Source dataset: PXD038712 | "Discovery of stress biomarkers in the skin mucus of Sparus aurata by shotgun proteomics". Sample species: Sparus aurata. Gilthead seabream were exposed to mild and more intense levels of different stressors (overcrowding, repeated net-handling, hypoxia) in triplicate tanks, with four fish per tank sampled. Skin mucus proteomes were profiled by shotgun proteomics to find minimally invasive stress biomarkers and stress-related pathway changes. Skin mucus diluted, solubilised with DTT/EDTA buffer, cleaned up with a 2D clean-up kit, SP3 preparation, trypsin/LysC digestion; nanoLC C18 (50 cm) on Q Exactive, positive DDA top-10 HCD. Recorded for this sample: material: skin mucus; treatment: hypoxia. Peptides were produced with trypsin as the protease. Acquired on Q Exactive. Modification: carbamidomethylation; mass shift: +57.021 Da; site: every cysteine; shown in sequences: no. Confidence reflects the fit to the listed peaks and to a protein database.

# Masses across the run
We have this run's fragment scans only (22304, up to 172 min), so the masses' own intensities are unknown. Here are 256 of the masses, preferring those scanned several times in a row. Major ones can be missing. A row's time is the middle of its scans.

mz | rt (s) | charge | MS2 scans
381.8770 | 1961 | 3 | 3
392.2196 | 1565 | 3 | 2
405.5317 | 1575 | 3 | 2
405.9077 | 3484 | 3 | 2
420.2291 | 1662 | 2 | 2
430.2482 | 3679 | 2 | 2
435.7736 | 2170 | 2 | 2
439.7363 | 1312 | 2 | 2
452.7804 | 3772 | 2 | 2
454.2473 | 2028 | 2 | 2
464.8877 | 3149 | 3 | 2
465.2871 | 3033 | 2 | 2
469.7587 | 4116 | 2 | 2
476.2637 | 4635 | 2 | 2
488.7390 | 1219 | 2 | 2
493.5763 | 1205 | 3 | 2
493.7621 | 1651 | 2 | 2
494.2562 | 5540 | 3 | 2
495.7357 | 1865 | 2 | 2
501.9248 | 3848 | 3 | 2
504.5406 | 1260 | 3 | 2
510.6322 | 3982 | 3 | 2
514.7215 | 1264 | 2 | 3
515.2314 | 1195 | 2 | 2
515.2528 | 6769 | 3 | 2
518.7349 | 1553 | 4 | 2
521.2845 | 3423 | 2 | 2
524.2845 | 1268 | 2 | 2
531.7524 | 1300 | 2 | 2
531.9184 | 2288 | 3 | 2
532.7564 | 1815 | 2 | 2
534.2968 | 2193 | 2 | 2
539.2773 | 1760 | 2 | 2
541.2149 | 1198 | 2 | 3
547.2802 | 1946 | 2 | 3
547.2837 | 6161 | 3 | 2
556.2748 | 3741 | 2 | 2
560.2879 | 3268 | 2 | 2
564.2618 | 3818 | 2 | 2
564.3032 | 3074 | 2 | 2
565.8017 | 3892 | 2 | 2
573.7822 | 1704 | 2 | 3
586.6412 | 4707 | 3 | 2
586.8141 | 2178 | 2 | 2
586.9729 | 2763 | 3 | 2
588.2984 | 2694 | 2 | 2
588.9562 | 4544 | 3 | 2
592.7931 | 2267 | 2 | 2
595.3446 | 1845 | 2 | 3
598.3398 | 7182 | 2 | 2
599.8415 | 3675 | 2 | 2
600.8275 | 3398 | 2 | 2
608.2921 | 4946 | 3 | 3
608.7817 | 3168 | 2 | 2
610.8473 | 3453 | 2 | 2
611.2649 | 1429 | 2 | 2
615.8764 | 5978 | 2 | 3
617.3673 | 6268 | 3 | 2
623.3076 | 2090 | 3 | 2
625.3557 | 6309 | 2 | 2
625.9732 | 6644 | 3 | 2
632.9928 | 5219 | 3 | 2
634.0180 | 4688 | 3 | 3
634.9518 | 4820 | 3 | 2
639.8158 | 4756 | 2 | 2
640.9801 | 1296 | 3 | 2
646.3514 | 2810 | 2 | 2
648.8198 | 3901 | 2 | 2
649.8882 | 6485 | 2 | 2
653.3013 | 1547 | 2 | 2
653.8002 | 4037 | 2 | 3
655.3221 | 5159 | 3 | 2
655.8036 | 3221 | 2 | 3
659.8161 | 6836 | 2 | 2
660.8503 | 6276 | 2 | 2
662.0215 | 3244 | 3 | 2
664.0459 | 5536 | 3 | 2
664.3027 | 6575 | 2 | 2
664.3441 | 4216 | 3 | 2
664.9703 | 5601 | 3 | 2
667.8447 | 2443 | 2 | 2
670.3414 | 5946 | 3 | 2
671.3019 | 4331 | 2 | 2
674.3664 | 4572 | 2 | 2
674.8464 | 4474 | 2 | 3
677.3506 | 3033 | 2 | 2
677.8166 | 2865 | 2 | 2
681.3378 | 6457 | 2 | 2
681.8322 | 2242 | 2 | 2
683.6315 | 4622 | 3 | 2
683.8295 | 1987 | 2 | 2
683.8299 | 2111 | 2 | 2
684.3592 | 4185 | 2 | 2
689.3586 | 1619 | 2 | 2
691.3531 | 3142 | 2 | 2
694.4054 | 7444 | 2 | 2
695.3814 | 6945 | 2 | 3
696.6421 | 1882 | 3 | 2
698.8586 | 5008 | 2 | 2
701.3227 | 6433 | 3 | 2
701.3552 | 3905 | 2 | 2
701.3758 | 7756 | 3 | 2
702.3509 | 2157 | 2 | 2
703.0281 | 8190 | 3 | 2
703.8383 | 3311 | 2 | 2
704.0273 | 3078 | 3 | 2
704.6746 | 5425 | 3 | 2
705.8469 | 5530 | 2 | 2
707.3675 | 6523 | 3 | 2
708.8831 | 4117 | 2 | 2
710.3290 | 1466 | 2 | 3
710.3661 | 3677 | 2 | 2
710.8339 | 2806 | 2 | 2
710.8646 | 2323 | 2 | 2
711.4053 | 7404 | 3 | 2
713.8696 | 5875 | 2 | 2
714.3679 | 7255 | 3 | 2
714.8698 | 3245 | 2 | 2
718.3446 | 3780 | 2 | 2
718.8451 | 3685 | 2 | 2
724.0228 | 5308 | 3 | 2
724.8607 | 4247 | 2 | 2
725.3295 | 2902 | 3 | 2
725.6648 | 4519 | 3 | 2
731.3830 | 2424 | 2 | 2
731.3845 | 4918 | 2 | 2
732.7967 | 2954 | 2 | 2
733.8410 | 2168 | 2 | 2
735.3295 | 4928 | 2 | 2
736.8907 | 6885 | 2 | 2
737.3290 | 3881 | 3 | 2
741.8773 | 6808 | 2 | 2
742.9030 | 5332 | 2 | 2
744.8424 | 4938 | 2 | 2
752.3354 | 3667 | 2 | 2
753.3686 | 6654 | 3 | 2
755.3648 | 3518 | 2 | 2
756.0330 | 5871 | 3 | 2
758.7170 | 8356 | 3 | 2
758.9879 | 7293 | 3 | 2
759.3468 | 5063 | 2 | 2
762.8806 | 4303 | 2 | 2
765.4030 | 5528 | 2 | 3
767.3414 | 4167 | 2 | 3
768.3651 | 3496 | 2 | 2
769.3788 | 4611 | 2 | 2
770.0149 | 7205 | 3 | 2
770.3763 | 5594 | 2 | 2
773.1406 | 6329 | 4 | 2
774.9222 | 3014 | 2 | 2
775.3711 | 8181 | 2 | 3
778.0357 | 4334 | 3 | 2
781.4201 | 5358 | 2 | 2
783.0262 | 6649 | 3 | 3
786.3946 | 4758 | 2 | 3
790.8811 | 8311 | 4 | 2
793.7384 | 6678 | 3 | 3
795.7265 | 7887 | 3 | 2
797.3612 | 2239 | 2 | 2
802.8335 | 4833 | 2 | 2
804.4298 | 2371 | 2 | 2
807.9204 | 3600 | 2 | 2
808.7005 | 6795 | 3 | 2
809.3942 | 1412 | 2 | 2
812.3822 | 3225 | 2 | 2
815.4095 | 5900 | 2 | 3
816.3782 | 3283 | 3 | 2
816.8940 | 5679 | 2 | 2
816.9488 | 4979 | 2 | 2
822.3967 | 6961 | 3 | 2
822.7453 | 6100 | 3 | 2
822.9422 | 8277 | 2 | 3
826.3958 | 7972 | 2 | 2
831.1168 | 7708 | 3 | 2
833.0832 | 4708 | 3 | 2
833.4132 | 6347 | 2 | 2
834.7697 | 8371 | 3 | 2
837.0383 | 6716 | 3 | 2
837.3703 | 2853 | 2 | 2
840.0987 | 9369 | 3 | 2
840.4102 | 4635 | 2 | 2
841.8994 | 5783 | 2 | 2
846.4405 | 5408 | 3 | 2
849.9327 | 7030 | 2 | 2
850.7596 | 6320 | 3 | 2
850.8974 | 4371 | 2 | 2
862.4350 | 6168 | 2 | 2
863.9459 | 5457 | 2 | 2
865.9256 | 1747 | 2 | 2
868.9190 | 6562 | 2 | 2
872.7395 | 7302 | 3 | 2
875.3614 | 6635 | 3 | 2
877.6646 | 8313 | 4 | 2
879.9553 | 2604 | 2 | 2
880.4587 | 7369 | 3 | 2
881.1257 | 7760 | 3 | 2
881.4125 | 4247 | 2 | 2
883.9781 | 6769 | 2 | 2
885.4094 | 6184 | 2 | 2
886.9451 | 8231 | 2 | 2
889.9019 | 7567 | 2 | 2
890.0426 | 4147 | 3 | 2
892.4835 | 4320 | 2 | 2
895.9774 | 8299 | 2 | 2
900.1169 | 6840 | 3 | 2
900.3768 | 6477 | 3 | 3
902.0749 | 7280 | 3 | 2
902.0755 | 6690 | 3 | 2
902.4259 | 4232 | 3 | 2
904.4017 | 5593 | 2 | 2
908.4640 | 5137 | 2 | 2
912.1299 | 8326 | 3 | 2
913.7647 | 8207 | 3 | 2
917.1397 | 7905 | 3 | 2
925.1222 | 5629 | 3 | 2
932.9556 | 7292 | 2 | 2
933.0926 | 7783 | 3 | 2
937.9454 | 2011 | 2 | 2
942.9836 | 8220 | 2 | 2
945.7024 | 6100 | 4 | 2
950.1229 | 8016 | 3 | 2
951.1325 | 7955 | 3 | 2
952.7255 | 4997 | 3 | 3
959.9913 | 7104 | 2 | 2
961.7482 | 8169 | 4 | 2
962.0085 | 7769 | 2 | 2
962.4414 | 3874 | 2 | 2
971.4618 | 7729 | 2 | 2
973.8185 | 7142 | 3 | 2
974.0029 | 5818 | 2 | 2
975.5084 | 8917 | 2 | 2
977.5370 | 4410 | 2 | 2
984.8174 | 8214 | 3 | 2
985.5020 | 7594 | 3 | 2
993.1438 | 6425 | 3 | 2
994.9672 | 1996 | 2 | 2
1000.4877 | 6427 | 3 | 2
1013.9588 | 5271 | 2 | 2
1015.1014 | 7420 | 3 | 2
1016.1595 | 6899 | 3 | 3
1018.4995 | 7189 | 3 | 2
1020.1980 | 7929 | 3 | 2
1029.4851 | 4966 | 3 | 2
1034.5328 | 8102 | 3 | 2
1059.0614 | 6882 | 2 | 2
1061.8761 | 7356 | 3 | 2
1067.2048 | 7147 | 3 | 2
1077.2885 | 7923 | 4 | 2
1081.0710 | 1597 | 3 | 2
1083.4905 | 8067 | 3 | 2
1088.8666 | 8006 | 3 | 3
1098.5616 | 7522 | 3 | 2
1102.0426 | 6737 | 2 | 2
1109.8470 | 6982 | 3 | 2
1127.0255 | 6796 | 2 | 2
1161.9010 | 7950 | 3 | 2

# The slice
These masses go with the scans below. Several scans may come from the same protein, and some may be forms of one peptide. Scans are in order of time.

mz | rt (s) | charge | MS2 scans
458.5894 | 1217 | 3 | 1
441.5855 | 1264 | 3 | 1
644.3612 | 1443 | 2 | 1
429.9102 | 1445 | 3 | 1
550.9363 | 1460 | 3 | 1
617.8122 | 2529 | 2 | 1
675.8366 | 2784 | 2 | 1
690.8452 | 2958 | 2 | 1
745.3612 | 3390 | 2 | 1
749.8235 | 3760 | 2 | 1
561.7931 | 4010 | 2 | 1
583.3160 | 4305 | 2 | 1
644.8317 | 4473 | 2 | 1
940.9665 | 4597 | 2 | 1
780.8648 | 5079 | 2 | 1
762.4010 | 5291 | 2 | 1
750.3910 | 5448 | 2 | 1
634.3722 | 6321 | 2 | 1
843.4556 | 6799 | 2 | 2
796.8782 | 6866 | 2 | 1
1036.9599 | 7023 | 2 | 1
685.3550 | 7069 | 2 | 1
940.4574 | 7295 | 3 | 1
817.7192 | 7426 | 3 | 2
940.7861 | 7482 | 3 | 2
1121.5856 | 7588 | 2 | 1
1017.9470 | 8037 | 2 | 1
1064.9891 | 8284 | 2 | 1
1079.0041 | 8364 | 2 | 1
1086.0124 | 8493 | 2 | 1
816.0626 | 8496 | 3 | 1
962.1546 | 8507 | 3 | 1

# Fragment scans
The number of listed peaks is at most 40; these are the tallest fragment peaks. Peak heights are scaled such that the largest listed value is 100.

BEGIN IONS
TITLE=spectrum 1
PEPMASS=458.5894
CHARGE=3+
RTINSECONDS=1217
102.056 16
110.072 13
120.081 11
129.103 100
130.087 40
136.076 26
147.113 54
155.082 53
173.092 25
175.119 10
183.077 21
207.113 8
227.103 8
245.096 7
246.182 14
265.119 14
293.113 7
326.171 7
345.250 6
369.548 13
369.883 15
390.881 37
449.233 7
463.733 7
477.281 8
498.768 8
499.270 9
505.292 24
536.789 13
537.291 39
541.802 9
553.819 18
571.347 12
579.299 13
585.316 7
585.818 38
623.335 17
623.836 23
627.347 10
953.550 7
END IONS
Labelled peaks:
147.113  y1 +K
627.347  y6
953.550  y9 +LGR
477.281  y9²⁺
541.802  y10²⁺ +E
623.335  y11²⁺ +Y
129.103  y1-H2O
130.087  y1-NH3
173.092  y3-NH3²⁺
102.056  imm. E
136.076  imm. Y
623.836  y11²⁺ isotope
Candidate: KYELGRPPANTK
Est. probability: 90%

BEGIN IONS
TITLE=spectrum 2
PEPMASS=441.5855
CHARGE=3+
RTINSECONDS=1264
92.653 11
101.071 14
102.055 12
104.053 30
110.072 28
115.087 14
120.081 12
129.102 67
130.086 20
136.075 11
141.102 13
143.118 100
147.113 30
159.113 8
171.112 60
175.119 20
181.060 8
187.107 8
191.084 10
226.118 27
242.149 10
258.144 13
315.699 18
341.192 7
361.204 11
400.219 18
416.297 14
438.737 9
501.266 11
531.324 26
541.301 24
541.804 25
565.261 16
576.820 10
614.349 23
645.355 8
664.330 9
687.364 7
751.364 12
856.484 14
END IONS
Labelled peaks:
147.113  y1 +K
614.349  y5
856.484  y7 +NK
541.301  y9²⁺ +PQ
361.204  y9³⁺
576.820  y10²⁺ +A
171.112  b2 +GL
242.149  b3 +A
129.102  y1-H2O
130.086  y1-NH3
258.144  y2-NH3
143.118  a2
101.071  imm. Q
102.055  imm. E
541.804  y9²⁺ isotope
Candidate: GLAPQNKPELQK
Est. probability: 90%

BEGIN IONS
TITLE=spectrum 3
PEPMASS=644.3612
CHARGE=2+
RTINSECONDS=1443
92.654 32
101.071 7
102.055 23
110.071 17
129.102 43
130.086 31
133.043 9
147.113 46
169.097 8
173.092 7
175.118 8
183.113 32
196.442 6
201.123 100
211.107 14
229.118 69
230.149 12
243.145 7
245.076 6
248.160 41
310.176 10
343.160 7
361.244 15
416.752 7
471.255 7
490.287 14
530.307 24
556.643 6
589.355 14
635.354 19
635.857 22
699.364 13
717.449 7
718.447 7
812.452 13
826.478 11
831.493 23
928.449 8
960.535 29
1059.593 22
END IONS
Labelled peaks:
147.113  y1 +K
248.160  y2 +T
361.244  y3 +I
490.287  y4 +E
589.355  y5 +V
717.449  y6 +K
831.493  y7 +N
960.535  y8 +E
530.307  y9²⁺ +V
229.118  b2 +EV
699.364  b6
129.102  y1-H2O
130.086  y1-NH3
230.149  y2-H2O
211.107  b2-H2O
310.176  b3-H2O
102.055  a1
201.123  a2
635.354  prec-H2O²⁺
243.145  internal-NK
343.160  internal-VEN
471.255  internal-VENK
635.857  prec-H2O²⁺ isotope
Candidate: EVVENKVEITK
Est. probability: 99%

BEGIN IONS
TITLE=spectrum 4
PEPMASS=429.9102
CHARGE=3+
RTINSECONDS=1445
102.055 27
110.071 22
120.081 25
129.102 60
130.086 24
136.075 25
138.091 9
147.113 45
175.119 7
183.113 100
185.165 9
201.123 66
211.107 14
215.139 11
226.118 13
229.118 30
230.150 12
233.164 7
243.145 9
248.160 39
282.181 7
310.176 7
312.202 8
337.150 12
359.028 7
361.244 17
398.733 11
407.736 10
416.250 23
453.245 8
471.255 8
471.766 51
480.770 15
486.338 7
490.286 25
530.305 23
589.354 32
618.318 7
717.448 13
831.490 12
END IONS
The same neutral mass as scan 3, at another charge and at about the same time. The peaks in common include that scan's y1, y2, y3, y4, y5, y6, y7 and y9²⁺.
Labelled peaks:
147.113  y1 +K
248.160  y2 +T
361.244  y3 +I
490.286  y4 +E
589.354  y5 +V
717.448  y6 +K
831.490  y7 +N
416.250  y7²⁺
480.770  y8²⁺ +E
530.305  y9²⁺ +V
229.118  b2 +EV
129.102  y1-H2O
130.086  y1-NH3
230.150  y2-H2O
407.736  y7-NH3²⁺
471.766  y8-H2O²⁺
211.107  b2-H2O
310.176  b3-H2O
102.055  a1
201.123  a2
215.139  internal-IT
243.145  internal-NK
471.255  internal-VENK
Candidate: EVVENKVEITK
Est. probability: 99%

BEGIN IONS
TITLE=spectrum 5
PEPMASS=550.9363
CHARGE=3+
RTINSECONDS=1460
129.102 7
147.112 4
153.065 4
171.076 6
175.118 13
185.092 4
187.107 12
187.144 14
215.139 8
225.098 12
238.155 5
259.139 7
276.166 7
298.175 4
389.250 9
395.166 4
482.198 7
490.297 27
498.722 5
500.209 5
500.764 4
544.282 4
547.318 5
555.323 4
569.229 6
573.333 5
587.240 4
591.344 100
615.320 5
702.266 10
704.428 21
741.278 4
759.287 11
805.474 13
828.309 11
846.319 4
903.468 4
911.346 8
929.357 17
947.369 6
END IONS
Labelled peaks:
175.118  y1 +R
276.166  y2 +T
389.250  y3 +I
490.297  y4 +T
591.344  y5 +T
704.428  y6 +I
805.474  y7 +T
225.098  b2 +HS
500.209  b5 +STS
587.240  b6 +S
702.266  b7 +D
759.287  b8 +G
846.319  b9 +S
947.369  b10 +T
259.139  y2-NH3
573.333  y5-H2O
395.166  b4-H2O
482.198  b5-H2O
569.229  b6-H2O
741.278  b8-H2O
828.309  b9-H2O
929.357  b10-H2O
187.144  internal-TI-CO
215.139  internal-TI
Candidate: HSSTSSDGSTITTITR
Est. probability: 99%

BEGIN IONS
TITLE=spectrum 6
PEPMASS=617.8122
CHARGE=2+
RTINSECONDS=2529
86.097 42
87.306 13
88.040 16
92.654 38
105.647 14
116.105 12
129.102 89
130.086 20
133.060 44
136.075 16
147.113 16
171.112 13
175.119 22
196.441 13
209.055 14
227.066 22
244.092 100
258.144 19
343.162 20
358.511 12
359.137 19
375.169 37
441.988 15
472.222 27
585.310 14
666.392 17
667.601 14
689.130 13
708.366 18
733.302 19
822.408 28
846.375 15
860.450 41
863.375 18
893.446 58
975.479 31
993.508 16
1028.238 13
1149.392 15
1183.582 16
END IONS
Labelled peaks:
147.113  y1 +K
860.450  y7
975.479  y8 +D
375.169  b3 +KMD
472.222  b4 +P
733.302  b6 +TC
846.375  b7 +I
129.102  y1-H2O
130.086  y1-NH3
258.144  y2-H2O
359.137  internal-PTC
585.310  internal-PTCII
86.097  imm. L/I
88.040  imm. D
Candidate: KMDPTCIIEK
Est. probability: 99%
Further peaks fit a co-eluting peptide: DQVANSAFVER (2+), giving y1 175.119, b2 244.092, b3 343.162, y6 708.366, y7 822.408, y8 893.446

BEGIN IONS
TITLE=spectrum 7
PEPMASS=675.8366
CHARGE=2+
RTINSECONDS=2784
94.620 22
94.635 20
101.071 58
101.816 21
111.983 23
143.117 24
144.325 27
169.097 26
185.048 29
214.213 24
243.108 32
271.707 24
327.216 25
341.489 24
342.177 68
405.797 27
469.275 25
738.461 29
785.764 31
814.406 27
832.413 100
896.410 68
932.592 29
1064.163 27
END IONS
Labelled peaks:
896.410  y8
342.177  b3 +VNQ
832.413  y8-CH4SO
101.071  imm. Q
Candidate: VNQIGTVTESM[Oxidation]R
Est. probability: 60%

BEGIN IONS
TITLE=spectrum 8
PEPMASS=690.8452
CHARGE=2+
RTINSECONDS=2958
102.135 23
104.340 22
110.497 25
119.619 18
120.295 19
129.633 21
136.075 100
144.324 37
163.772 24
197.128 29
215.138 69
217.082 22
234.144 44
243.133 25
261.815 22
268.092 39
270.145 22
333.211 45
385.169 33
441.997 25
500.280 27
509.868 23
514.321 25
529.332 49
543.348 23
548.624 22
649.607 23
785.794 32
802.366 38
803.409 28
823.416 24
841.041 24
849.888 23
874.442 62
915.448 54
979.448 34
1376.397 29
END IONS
Labelled peaks:
234.144  y2 +SK
333.211  y3 +V
529.332  y5 +PV
803.409  y7 +CN
874.442  y8 +A
243.133  b2 +EL
215.138  a2
136.075  imm. Y
Candidate: ELYTACNPVVSK
Est. probability: 99%

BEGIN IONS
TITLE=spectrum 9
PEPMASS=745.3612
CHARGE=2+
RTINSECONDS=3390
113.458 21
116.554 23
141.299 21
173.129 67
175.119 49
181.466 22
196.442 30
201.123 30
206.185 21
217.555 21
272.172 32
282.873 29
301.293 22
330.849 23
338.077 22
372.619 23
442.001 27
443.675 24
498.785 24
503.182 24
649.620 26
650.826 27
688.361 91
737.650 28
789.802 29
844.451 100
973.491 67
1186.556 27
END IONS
Labelled peaks:
175.119  y1 +R
688.361  y6
844.451  y8 +GV
973.491  y9 +E
201.123  b2 +SL
1186.556  b12
173.129  a2
Candidate: SLDSNEGVALAEER
Est. probability: 90%

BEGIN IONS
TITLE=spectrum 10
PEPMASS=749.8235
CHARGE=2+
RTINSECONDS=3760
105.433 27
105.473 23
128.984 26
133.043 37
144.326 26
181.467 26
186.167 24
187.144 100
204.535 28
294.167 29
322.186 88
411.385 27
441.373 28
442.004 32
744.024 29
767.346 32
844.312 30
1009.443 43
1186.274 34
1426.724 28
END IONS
Labelled peaks:
322.186  y2 +FR
767.346  y6
1009.443  y8 +NQ
187.144  a2
133.043  imm. C(cam)
Candidate: TLCDNQGCLDFR
Est. probability: 90%

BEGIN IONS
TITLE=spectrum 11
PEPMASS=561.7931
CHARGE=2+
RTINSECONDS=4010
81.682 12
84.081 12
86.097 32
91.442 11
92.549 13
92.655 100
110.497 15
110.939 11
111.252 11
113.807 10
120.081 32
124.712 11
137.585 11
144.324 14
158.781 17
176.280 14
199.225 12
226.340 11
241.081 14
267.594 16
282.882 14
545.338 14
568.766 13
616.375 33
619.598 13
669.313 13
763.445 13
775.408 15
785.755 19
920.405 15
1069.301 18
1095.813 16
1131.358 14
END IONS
Labelled peaks:
545.338  y5
616.375  y6 +A
763.445  y7 +F
241.081  b2-H2O
86.097  imm. L/I
120.081  imm. F
Candidate: EETFALASVR
Est. probability: 90%

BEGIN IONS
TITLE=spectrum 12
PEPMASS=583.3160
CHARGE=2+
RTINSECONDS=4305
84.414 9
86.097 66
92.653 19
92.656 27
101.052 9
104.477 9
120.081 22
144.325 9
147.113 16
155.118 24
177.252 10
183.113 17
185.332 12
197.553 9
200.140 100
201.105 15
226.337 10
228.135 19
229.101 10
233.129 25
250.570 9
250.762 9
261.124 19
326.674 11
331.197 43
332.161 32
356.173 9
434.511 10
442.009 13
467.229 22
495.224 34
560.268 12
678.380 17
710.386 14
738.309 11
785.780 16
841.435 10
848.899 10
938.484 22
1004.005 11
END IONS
Labelled peaks:
147.113  y1 +K
331.197  y3 +PS
678.380  y6 +AYI
841.435  y7 +Y
938.484  y8 +P
228.135  b2 +NL
200.140  a2
332.161  internal-PYA
495.224  internal-PYAY
86.097  imm. L/I
Candidate: NLPYAYIPSK
Est. probability: 99%

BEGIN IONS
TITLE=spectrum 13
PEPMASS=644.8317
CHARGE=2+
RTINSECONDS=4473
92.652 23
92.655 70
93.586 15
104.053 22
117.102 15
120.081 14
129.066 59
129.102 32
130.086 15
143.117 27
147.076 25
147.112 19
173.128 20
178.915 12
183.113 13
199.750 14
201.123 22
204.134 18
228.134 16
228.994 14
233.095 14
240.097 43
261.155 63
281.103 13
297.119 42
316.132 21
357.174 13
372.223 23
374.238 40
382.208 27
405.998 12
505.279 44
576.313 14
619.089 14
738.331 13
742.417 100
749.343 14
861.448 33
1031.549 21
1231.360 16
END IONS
Labelled peaks:
147.112  y1 +K
204.134  y2 +G
261.155  y3 +G
374.238  y4 +I
505.279  y5 +M
861.448  y8 +ENI
1031.549  y10 +GI
129.102  y1-H2O
130.086  y1-NH3
240.097  b2-H2O
297.119  b3-H2O
228.134  internal-IGG
357.174  internal-IEN
104.053  imm. M
Candidate: EQGIENIMIGGK
Est. probability: 99%

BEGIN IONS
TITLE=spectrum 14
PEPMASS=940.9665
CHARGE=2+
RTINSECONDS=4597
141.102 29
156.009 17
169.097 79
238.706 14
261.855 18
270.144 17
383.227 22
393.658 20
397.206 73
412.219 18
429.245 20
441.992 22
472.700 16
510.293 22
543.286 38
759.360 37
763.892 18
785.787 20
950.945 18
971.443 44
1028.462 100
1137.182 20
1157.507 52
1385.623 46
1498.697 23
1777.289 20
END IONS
Labelled peaks:
429.245  y4
543.286  y5 +N
759.360  y7 +TN[Deamidated]
971.443  y9 +PD
1028.462  y10 +G
1157.507  y11 +E
1385.623  y13 +DI
1498.697  y14 +I
383.227  b4
412.219  y4-NH3
141.102  internal-PA-CO
169.097  internal-PA
270.144  internal-TPA
397.206  internal-PAID
510.293  internal-PAIDI
Candidate: LTPAIDIEGPDTN[Deamidated]NQGPK
Est. probability: 70%
Alternatives: LTPAIDIEGPDTNN[Deamidated]QGPK (20%)
Too few site-determining ions to place the modification firmly.

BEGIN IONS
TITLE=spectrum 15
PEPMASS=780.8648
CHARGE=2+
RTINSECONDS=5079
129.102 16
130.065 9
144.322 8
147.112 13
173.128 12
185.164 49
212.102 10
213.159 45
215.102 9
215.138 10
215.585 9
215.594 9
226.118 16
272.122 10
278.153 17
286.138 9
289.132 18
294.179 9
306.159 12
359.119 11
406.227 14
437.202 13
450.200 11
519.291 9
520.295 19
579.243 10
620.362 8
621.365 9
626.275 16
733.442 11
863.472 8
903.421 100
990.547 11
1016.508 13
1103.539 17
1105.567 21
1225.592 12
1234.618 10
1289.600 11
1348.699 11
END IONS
Labelled peaks:
147.112  y1 +K
278.153  y2 +M
450.200  y4 +GD
579.243  y5 +E
903.421  y8 +PNI
1016.508  y9 +L
1103.539  y10 +S
1289.600  y12 +DA
272.122  b3 +GDV
129.102  y1-H2O
286.138  internal-VDA
626.275  internal-PNIEGD
Candidate: GDVDASLPNIEGDMK
Est. probability: 99%
Further peaks fit a co-eluting peptide: IVIEDEQLTLGTTK (2+), giving b2 213.159, y4 406.227, y6 620.362, y7 733.442, y9 990.547, y10 1105.567, y11 1234.618

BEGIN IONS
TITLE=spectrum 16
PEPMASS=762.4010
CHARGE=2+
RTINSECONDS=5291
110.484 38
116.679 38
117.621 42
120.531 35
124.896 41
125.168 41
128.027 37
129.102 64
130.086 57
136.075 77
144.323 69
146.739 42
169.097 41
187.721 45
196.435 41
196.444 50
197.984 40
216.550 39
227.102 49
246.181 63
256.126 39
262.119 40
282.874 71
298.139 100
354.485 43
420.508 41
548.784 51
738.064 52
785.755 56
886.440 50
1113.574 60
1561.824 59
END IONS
Labelled peaks:
246.181  y2 +VK
886.440  y8
1113.574  y10 +NI
169.097  b2 +AP
298.139  b3 +E
129.102  y1-H2O
130.086  y1-NH3
548.784  y10-NH3²⁺
Candidate: APEINIEGPELDVK
Est. probability: 90%

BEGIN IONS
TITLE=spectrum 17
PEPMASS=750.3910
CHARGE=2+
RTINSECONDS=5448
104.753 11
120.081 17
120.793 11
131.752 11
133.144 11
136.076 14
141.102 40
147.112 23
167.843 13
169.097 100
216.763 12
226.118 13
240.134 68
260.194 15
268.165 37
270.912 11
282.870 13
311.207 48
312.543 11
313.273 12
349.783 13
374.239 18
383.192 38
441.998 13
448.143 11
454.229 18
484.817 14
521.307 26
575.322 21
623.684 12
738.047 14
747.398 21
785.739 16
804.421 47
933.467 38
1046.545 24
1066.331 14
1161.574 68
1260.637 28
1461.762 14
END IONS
Labelled peaks:
147.112  y1 +K
260.194  y2 +I
374.239  y3 +N
521.307  y4 +F
747.398  y6 +PE
804.421  y7 +G
933.467  y8 +E
1046.545  y9 +I
1161.574  y10 +D
1260.637  y11 +V
169.097  b2 +AP
240.134  b3 +A
454.229  b5 +VD
141.102  a2
268.165  internal-PAV
383.192  internal-PAVD
120.081  imm. F
Candidate: APAVDIEGPEFNIK
Est. probability: 99%

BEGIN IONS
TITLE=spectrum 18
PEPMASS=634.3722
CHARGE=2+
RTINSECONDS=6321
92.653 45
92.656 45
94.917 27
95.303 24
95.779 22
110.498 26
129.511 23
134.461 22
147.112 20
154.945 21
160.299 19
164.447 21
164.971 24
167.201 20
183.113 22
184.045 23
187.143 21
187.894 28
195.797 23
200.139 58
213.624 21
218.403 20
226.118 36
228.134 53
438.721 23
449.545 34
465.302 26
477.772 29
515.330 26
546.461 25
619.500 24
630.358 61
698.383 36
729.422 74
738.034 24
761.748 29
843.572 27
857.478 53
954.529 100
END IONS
Labelled peaks:
515.330  y4
630.358  y5 +D
729.422  y6 +V
857.478  y7 +Q
954.529  y8 +P
477.772  y8²⁺
183.113  b2-H2O
Candidate: ISIPQVDLNLR
Est. probability: 99%

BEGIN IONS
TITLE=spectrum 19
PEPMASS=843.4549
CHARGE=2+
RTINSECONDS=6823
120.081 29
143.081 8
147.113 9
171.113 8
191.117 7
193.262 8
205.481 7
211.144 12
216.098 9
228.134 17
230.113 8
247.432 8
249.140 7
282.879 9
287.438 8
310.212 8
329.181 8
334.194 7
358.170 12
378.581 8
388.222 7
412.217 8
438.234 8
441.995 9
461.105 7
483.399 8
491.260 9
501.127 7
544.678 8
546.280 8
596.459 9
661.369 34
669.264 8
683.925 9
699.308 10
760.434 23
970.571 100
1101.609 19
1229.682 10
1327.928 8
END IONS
Labelled peaks:
147.113  y1 +K
491.260  y4 +GTW
661.369  y6 +GL
760.434  y7 +V
970.571  y9 +PI
1101.609  y10 +M
228.134  b2 +LN
329.181  b3 +T
699.308  b7-NH3
171.113  internal-GL
211.144  internal-PI
216.098  internal-NT
230.113  internal-TGA
310.212  internal-PIV
358.170  internal-TGAQ
Candidate: LNTGAQMPIVGLGTWK
Est. probability: 99%

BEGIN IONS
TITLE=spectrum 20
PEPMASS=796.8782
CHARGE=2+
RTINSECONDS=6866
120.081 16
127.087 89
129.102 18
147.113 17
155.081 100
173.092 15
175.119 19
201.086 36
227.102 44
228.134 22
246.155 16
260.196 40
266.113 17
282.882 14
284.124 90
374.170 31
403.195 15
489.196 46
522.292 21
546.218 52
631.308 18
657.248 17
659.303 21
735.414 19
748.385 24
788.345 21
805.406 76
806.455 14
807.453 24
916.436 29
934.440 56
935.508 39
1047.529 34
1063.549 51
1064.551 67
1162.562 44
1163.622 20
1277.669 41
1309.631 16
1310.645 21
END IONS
Labelled peaks:
147.113  y1 +K
260.196  y2 +I
522.292  y4 +FD
748.385  y6 +PE
805.406  y7 +G
1047.529  y9 +IE
1162.562  y10 +D
1309.631  y11 +F
155.081  b2 +GP
284.124  b3 +E
546.218  b5 +FD
659.303  b6 +I
788.345  b7 +E
129.102  y1-H2O
916.436  y8-H2O
266.113  b3-H2O
127.087  a2
631.308  a6
227.102  internal-PE
374.170  internal-PEF
489.196  internal-PEFD
120.081  imm. F
1310.645  y11 isotope
Candidate: GPEFDIEGPEFDIK
Est. probability: 99%

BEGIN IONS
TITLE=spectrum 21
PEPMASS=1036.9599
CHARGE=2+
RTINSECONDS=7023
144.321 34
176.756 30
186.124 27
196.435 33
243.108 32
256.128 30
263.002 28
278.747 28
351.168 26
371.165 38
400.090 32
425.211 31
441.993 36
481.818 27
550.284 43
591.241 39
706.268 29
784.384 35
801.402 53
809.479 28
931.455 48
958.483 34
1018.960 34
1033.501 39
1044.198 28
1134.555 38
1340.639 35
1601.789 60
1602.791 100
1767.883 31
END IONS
Labelled peaks: no ion series assigned
Candidate: not identified

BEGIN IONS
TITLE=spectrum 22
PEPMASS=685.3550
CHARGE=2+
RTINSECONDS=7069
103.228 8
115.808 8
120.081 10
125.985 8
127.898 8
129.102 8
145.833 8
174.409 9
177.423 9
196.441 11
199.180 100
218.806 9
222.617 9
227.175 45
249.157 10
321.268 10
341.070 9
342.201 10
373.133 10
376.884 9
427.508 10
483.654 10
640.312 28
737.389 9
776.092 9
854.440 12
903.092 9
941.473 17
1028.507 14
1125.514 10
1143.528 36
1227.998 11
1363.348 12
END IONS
Labelled peaks:
640.312  y5
854.440  y7 +TL
941.473  y8 +S
1028.507  y9 +S
1143.528  y10 +D
227.175  b2 +LL
342.201  b3 +D
129.102  y1-H2O
1125.514  y10-H2O
199.180  a2
120.081  imm. F
Candidate: LLDSSTLTNMFK
Est. probability: 90%

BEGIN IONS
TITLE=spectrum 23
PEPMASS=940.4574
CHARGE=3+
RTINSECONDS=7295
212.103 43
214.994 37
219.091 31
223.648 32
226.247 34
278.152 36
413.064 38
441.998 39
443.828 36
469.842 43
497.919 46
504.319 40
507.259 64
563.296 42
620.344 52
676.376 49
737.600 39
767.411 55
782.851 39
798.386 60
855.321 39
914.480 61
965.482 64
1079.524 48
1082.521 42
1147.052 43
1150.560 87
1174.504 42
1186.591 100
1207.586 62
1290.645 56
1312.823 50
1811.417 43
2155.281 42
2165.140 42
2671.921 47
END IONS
Labelled peaks:
507.259  y4
620.344  y5 +L
767.411  y6 +F
914.480  y7 +F
1186.591  y10 +GSQ
563.296  b6
676.376  b7 +L
965.482  b10 +SMA
1079.524  b11 +N
1150.560  b12 +A
1207.586  b13 +G
798.386  y14-NH3²⁺
212.103  internal-PN
Candidate: HTGPGILSMANAGPNTNGSQFFLCTVK
Est. probability: 90%

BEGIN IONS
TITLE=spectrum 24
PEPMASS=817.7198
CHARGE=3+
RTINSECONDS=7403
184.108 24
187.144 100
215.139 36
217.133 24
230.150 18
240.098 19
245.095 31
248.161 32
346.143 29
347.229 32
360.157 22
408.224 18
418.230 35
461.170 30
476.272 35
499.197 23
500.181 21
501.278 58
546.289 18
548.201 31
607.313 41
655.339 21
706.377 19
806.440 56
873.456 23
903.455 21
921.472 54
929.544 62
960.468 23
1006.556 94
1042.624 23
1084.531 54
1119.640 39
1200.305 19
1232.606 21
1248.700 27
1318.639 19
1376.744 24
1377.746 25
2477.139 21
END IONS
Labelled peaks:
248.161  y2 +TK
347.229  y3 +V
476.272  y4 +E
607.313  y5 +M
706.377  y6 +V
921.472  y8 +NT
1084.531  y9 +Y
1318.639  y11 +SF
215.139  b2 +TL
230.150  y2-H2O
903.455  y8-H2O
655.339  b7-H2O
187.144  a2
346.143  internal-PM[Oxidation]T
360.157  internal-VME
461.170  internal-PM[Oxidation]TD
548.201  internal-PM[Oxidation]TDS
Candidate: TLQGSVSPM[Oxidation]TDSFYNTVMEVTK
Est. probability: 90%

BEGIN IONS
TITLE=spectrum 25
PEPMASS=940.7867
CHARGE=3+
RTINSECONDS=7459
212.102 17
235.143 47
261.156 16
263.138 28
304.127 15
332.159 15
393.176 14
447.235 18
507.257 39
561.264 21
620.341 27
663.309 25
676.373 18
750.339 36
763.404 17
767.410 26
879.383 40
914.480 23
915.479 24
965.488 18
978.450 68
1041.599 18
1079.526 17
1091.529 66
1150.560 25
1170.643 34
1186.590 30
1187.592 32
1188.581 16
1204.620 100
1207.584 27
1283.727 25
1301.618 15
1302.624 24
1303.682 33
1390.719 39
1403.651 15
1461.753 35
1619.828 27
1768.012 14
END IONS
Relative to scan 23, this peptide measures about 0.99 Da heavier. The peaks in common include that scan's b11, b12, b13, y4, y5, y6, y7 and y10.
Labelled peaks:
507.257  y4
620.341  y5 +L
767.410  y6 +F
914.480  y7 +F
1186.590  y10 +GSQ
1301.618  y11 +N[Deamidated]
676.373  b7
763.404  b8 +S
965.488  b10 +MA
1079.526  b11 +N
1150.560  b12 +A
1207.584  b13 +G
750.339  y13-NH3²⁺
212.102  internal-GPG
915.479  y7 isotope
1187.592  y10 isotope
Candidate: HTGPGILSMANAGPNTN[Deamidated]GSQFFLCTVK
Est. probability: 90%

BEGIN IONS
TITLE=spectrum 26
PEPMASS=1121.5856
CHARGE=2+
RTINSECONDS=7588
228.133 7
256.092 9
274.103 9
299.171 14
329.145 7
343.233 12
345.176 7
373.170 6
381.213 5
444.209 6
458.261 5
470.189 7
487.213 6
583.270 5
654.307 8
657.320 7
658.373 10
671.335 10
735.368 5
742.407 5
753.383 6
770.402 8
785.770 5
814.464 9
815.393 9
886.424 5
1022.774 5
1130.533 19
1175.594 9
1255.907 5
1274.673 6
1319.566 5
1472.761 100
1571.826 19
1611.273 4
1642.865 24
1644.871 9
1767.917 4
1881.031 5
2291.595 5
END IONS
Labelled peaks:
343.233  y3 +PVK
458.261  y4 +D
658.373  y6 +SI
814.464  y8 +GV
1175.594  y11 +TME
1274.673  y12 +V
1472.761  y14 +PT
1571.826  y15 +V
1642.865  y16 +A
274.103  b3 +GTD
373.170  b4 +V
487.213  b5 +N
671.335  b7 +IA
770.402  b8 +V
256.092  b3-H2O
470.189  b5-NH3
583.270  b6-NH3
654.307  b7-NH3
753.383  b8-NH3
345.176  a4
742.407  a8
228.133  internal-NI
299.171  internal-NIA
329.145  internal-DVN
Candidate: GTDVNIAVPTVTMEGVSIDPVK
Est. probability: 99%

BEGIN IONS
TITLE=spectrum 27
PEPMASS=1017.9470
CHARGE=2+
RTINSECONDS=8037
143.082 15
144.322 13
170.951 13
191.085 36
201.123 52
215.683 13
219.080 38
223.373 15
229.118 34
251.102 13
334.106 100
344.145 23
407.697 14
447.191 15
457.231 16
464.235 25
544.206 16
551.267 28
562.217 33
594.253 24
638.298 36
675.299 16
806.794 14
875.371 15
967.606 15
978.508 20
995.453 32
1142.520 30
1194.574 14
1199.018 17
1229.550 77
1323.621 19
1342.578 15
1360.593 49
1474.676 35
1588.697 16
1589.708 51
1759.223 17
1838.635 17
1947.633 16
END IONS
Labelled peaks:
464.235  y4
551.267  y5 +S
638.298  y6 +S
995.453  y9 +DEL
1142.520  y10 +F
1229.550  y11 +S
1360.593  y12 +M
1588.697  y14 +DL
219.080  b2 +SM
334.106  b3 +D
447.191  b4 +I
562.217  b5 +D
675.299  b6 +L
1342.578  y12-H2O
544.206  b5-H2O
875.371  b8-H2O
191.085  a2
201.123  internal-LS
229.118  internal-DI
344.145  internal-DID
457.231  internal-DIDL
Candidate: SMDIDLMSFDELSSTSEK
Est. probability: 99%

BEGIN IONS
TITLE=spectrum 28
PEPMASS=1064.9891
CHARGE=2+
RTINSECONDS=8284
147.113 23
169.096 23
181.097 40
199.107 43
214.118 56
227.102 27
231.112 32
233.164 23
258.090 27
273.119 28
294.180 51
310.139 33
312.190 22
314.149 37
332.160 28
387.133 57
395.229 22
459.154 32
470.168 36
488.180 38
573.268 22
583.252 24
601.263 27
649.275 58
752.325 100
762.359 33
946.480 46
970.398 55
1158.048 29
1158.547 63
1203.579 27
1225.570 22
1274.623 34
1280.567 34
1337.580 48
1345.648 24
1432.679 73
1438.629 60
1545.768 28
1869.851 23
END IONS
Labelled peaks:
147.113  y1 +K
294.180  y2 +F
752.325  y6
970.398  y8 +SM
1280.567  y11 +PNV
1337.580  y12 +G
1438.629  y13 +T
583.252  y10-H2O²⁺
231.112  b2-H2O
312.190  internal-PTI
459.154  internal-PDMD
Candidate: FTMPTITGPNVSMPDMDFK
Est. probability: 90%

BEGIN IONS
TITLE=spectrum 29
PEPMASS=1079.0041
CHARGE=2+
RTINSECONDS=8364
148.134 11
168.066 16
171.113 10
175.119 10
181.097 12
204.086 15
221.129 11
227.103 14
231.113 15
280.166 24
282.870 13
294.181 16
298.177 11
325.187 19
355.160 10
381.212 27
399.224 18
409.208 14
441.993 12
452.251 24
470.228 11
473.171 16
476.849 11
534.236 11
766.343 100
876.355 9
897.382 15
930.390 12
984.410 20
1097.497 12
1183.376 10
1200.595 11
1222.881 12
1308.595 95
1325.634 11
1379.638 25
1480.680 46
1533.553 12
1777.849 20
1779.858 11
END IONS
Labelled peaks:
294.181  y2 +FK
409.208  y3 +D
766.343  y6 +PEM
897.382  y7 +M
984.410  y8 +S
1097.497  y9 +I
1308.595  y11 +PN
1379.638  y12 +A
1480.680  y13 +T
1777.849  y16 +PTV
231.113  b2-H2O
221.129  a2
227.103  internal-PE
280.166  internal-PTV-H2O
298.177  internal-PTV
325.187  internal-PNI
399.224  internal-PTVT
473.171  internal-PEMD
Candidate: FTMPTVTAPNISMPEMDFK
Est. probability: 99%

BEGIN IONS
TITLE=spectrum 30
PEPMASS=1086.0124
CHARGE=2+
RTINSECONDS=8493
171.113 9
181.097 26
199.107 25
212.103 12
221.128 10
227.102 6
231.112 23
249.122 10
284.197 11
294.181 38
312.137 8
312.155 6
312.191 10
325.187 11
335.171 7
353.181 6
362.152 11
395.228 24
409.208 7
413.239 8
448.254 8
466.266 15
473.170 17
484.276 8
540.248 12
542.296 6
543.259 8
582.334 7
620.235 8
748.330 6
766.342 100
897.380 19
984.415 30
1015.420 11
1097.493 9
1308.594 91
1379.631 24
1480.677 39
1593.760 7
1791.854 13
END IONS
Labelled peaks:
294.181  y2 +FK
409.208  y3 +D
540.248  y4 +M
766.342  y6 +PE
897.380  y7 +M
984.415  y8 +S
1097.493  y9 +I
1308.594  y11 +PN
1379.631  y12 +A
1480.677  y13 +T
1593.760  y14 +I
1791.854  y16 +PT
249.122  b2 +FT
748.330  y6-H2O
231.112  b2-H2O
362.152  b3-H2O
221.128  a2
171.113  internal-PT-CO
181.097  internal-PT-H2O
199.107  internal-PT
212.103  internal-PN
227.102  internal-PE
312.191  internal-PTI
325.187  internal-PNI
413.239  internal-PTIT
473.170  internal-PEMD
484.276  internal-PTITA
543.259  internal-PNISM
620.235  internal-PEMDF
Candidate: FTMPTITAPNISMPEMDFK
Est. probability: 99%

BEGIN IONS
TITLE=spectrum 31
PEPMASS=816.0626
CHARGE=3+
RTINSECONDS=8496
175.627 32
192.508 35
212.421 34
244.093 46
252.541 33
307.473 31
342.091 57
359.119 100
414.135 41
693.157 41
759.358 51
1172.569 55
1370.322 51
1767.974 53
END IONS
Labelled peaks:
759.358  y7
1172.569  y10 +WNL
244.093  b2 +DQ
359.119  b3 +D
342.091  b3-NH3
Candidate: DQDLTDTITGTLWNLSSHDSVK
Est. probability: 60%

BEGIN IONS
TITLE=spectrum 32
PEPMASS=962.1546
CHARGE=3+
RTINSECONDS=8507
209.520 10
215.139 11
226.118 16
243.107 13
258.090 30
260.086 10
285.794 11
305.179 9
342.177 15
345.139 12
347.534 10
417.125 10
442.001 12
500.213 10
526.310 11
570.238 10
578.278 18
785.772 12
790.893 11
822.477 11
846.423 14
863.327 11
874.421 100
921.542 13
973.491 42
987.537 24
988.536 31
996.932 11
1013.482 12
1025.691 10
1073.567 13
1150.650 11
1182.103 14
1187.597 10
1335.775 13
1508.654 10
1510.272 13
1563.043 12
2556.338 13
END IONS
Labelled peaks:
305.179  y3 +SAK
578.278  y6 +SGE
874.421  y9 +PQA
973.491  y10 +V
500.213  b4
215.139  a2
342.177  internal-QNV
345.139  internal-ASGE
Candidate: ELPCPNTSIGQFLIQNVVPQASGESAK
Est. probability: 60%

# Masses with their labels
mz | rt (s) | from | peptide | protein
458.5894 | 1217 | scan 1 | KYELGRPPANTK | RPS8
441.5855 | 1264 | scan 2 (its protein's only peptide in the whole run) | GLAPQNKPELQK | fam107b (rests on one peptide)
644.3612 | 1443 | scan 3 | EVVENKVEITK | Proteasome subunit beta type-4 (A0A024CHG3)
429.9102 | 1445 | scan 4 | EVVENKVEITK | Proteasome subunit beta type-4 (A0A024CHG3)
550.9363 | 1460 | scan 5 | HSSTSSDGSTITTITR | AHNAK
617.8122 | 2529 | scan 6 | KMDPTCIIEK | Serine protease (A0A671UFL1)
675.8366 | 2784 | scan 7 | VNQIGTVTESM[Oxidation]R (uncertain) | eno1b, if the peptide is right
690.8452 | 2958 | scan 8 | ELYTACNPVVSK | HSPA4
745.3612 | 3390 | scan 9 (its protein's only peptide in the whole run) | SLDSNEGVALAEER | bcl2l13 (rests on one peptide)
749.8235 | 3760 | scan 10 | TLCDNQGCLDFR | PARP12
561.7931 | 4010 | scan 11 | EETFALASVR | COPG2
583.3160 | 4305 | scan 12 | NLPYAYIPSK | NHP2
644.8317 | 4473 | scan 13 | EQGIENIMIGGK | Serine protease (A0A671UFL1)
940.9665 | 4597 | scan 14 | LTPAIDIEGPDTN[Deamidated]NQGPK (site uncertain) | AHNAK
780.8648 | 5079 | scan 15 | GDVDASLPNIEGDMK | AHNAK
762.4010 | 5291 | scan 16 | APEINIEGPELDVK | AHNAK
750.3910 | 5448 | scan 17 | APAVDIEGPEFNIK | AHNAK
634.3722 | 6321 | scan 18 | ISIPQVDLNLR | AHNAK
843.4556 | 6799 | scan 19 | LNTGAQMPIVGLGTWK | AKR1B1
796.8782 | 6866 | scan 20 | GPEFDIEGPEFDIK | AHNAK
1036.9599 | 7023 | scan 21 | not assigned | -
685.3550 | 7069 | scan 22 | LLDSSTLTNMFK | Proteasome subunit alpha type (A0A671UPK0)
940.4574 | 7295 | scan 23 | HTGPGILSMANAGPNTNGSQFFLCTVK | Peptidyl-prolyl cis-trans isomerase (A0A671YKH6)
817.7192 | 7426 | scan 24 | TLQGSVSPM[Oxidation]TDSFYNTVMEVTK | apoa1
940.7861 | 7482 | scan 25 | HTGPGILSMANAGPNTN[Deamidated]GSQFFLCTVK | Peptidyl-prolyl cis-trans isomerase (A0A671YKH6)
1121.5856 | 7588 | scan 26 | GTDVNIAVPTVTMEGVSIDPVK | AHNAK
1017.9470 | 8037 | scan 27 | SMDIDLMSFDELSSTSEK | CD2AP
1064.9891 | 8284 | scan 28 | FTMPTITGPNVSMPDMDFK | AHNAK
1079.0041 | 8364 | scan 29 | FTMPTVTAPNISMPEMDFK | AHNAK
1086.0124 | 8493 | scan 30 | FTMPTITAPNISMPEMDFK | AHNAK
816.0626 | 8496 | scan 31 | DQDLTDTITGTLWNLSSHDSVK (uncertain) | CTNND1, if the peptide is right
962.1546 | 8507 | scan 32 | ELPCPNTSIGQFLIQNVVPQASGESAK (uncertain) | HSPA4, if the peptide is right

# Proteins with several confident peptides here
- Scans 5, 14, 15, 16, 17, 18, 20, 26, 28, 29 and 30: 11 peptides of AHNAK nucleoprotein (AHNAK, A0A671VWS5). These scans cover residues 95-110, 680-697, 825-835, 1039-1057, 1562-1580, 2157-2175, 3078-3091, 3835-3848, 4058-4072, 5732-5745 and 6085-6106 of its 6582 residues.
- Scans 6 and 13: 2 peptides of Serine protease (A0A671UFL1). These scans cover residues 297-306 and 336-347 of its 431 residues.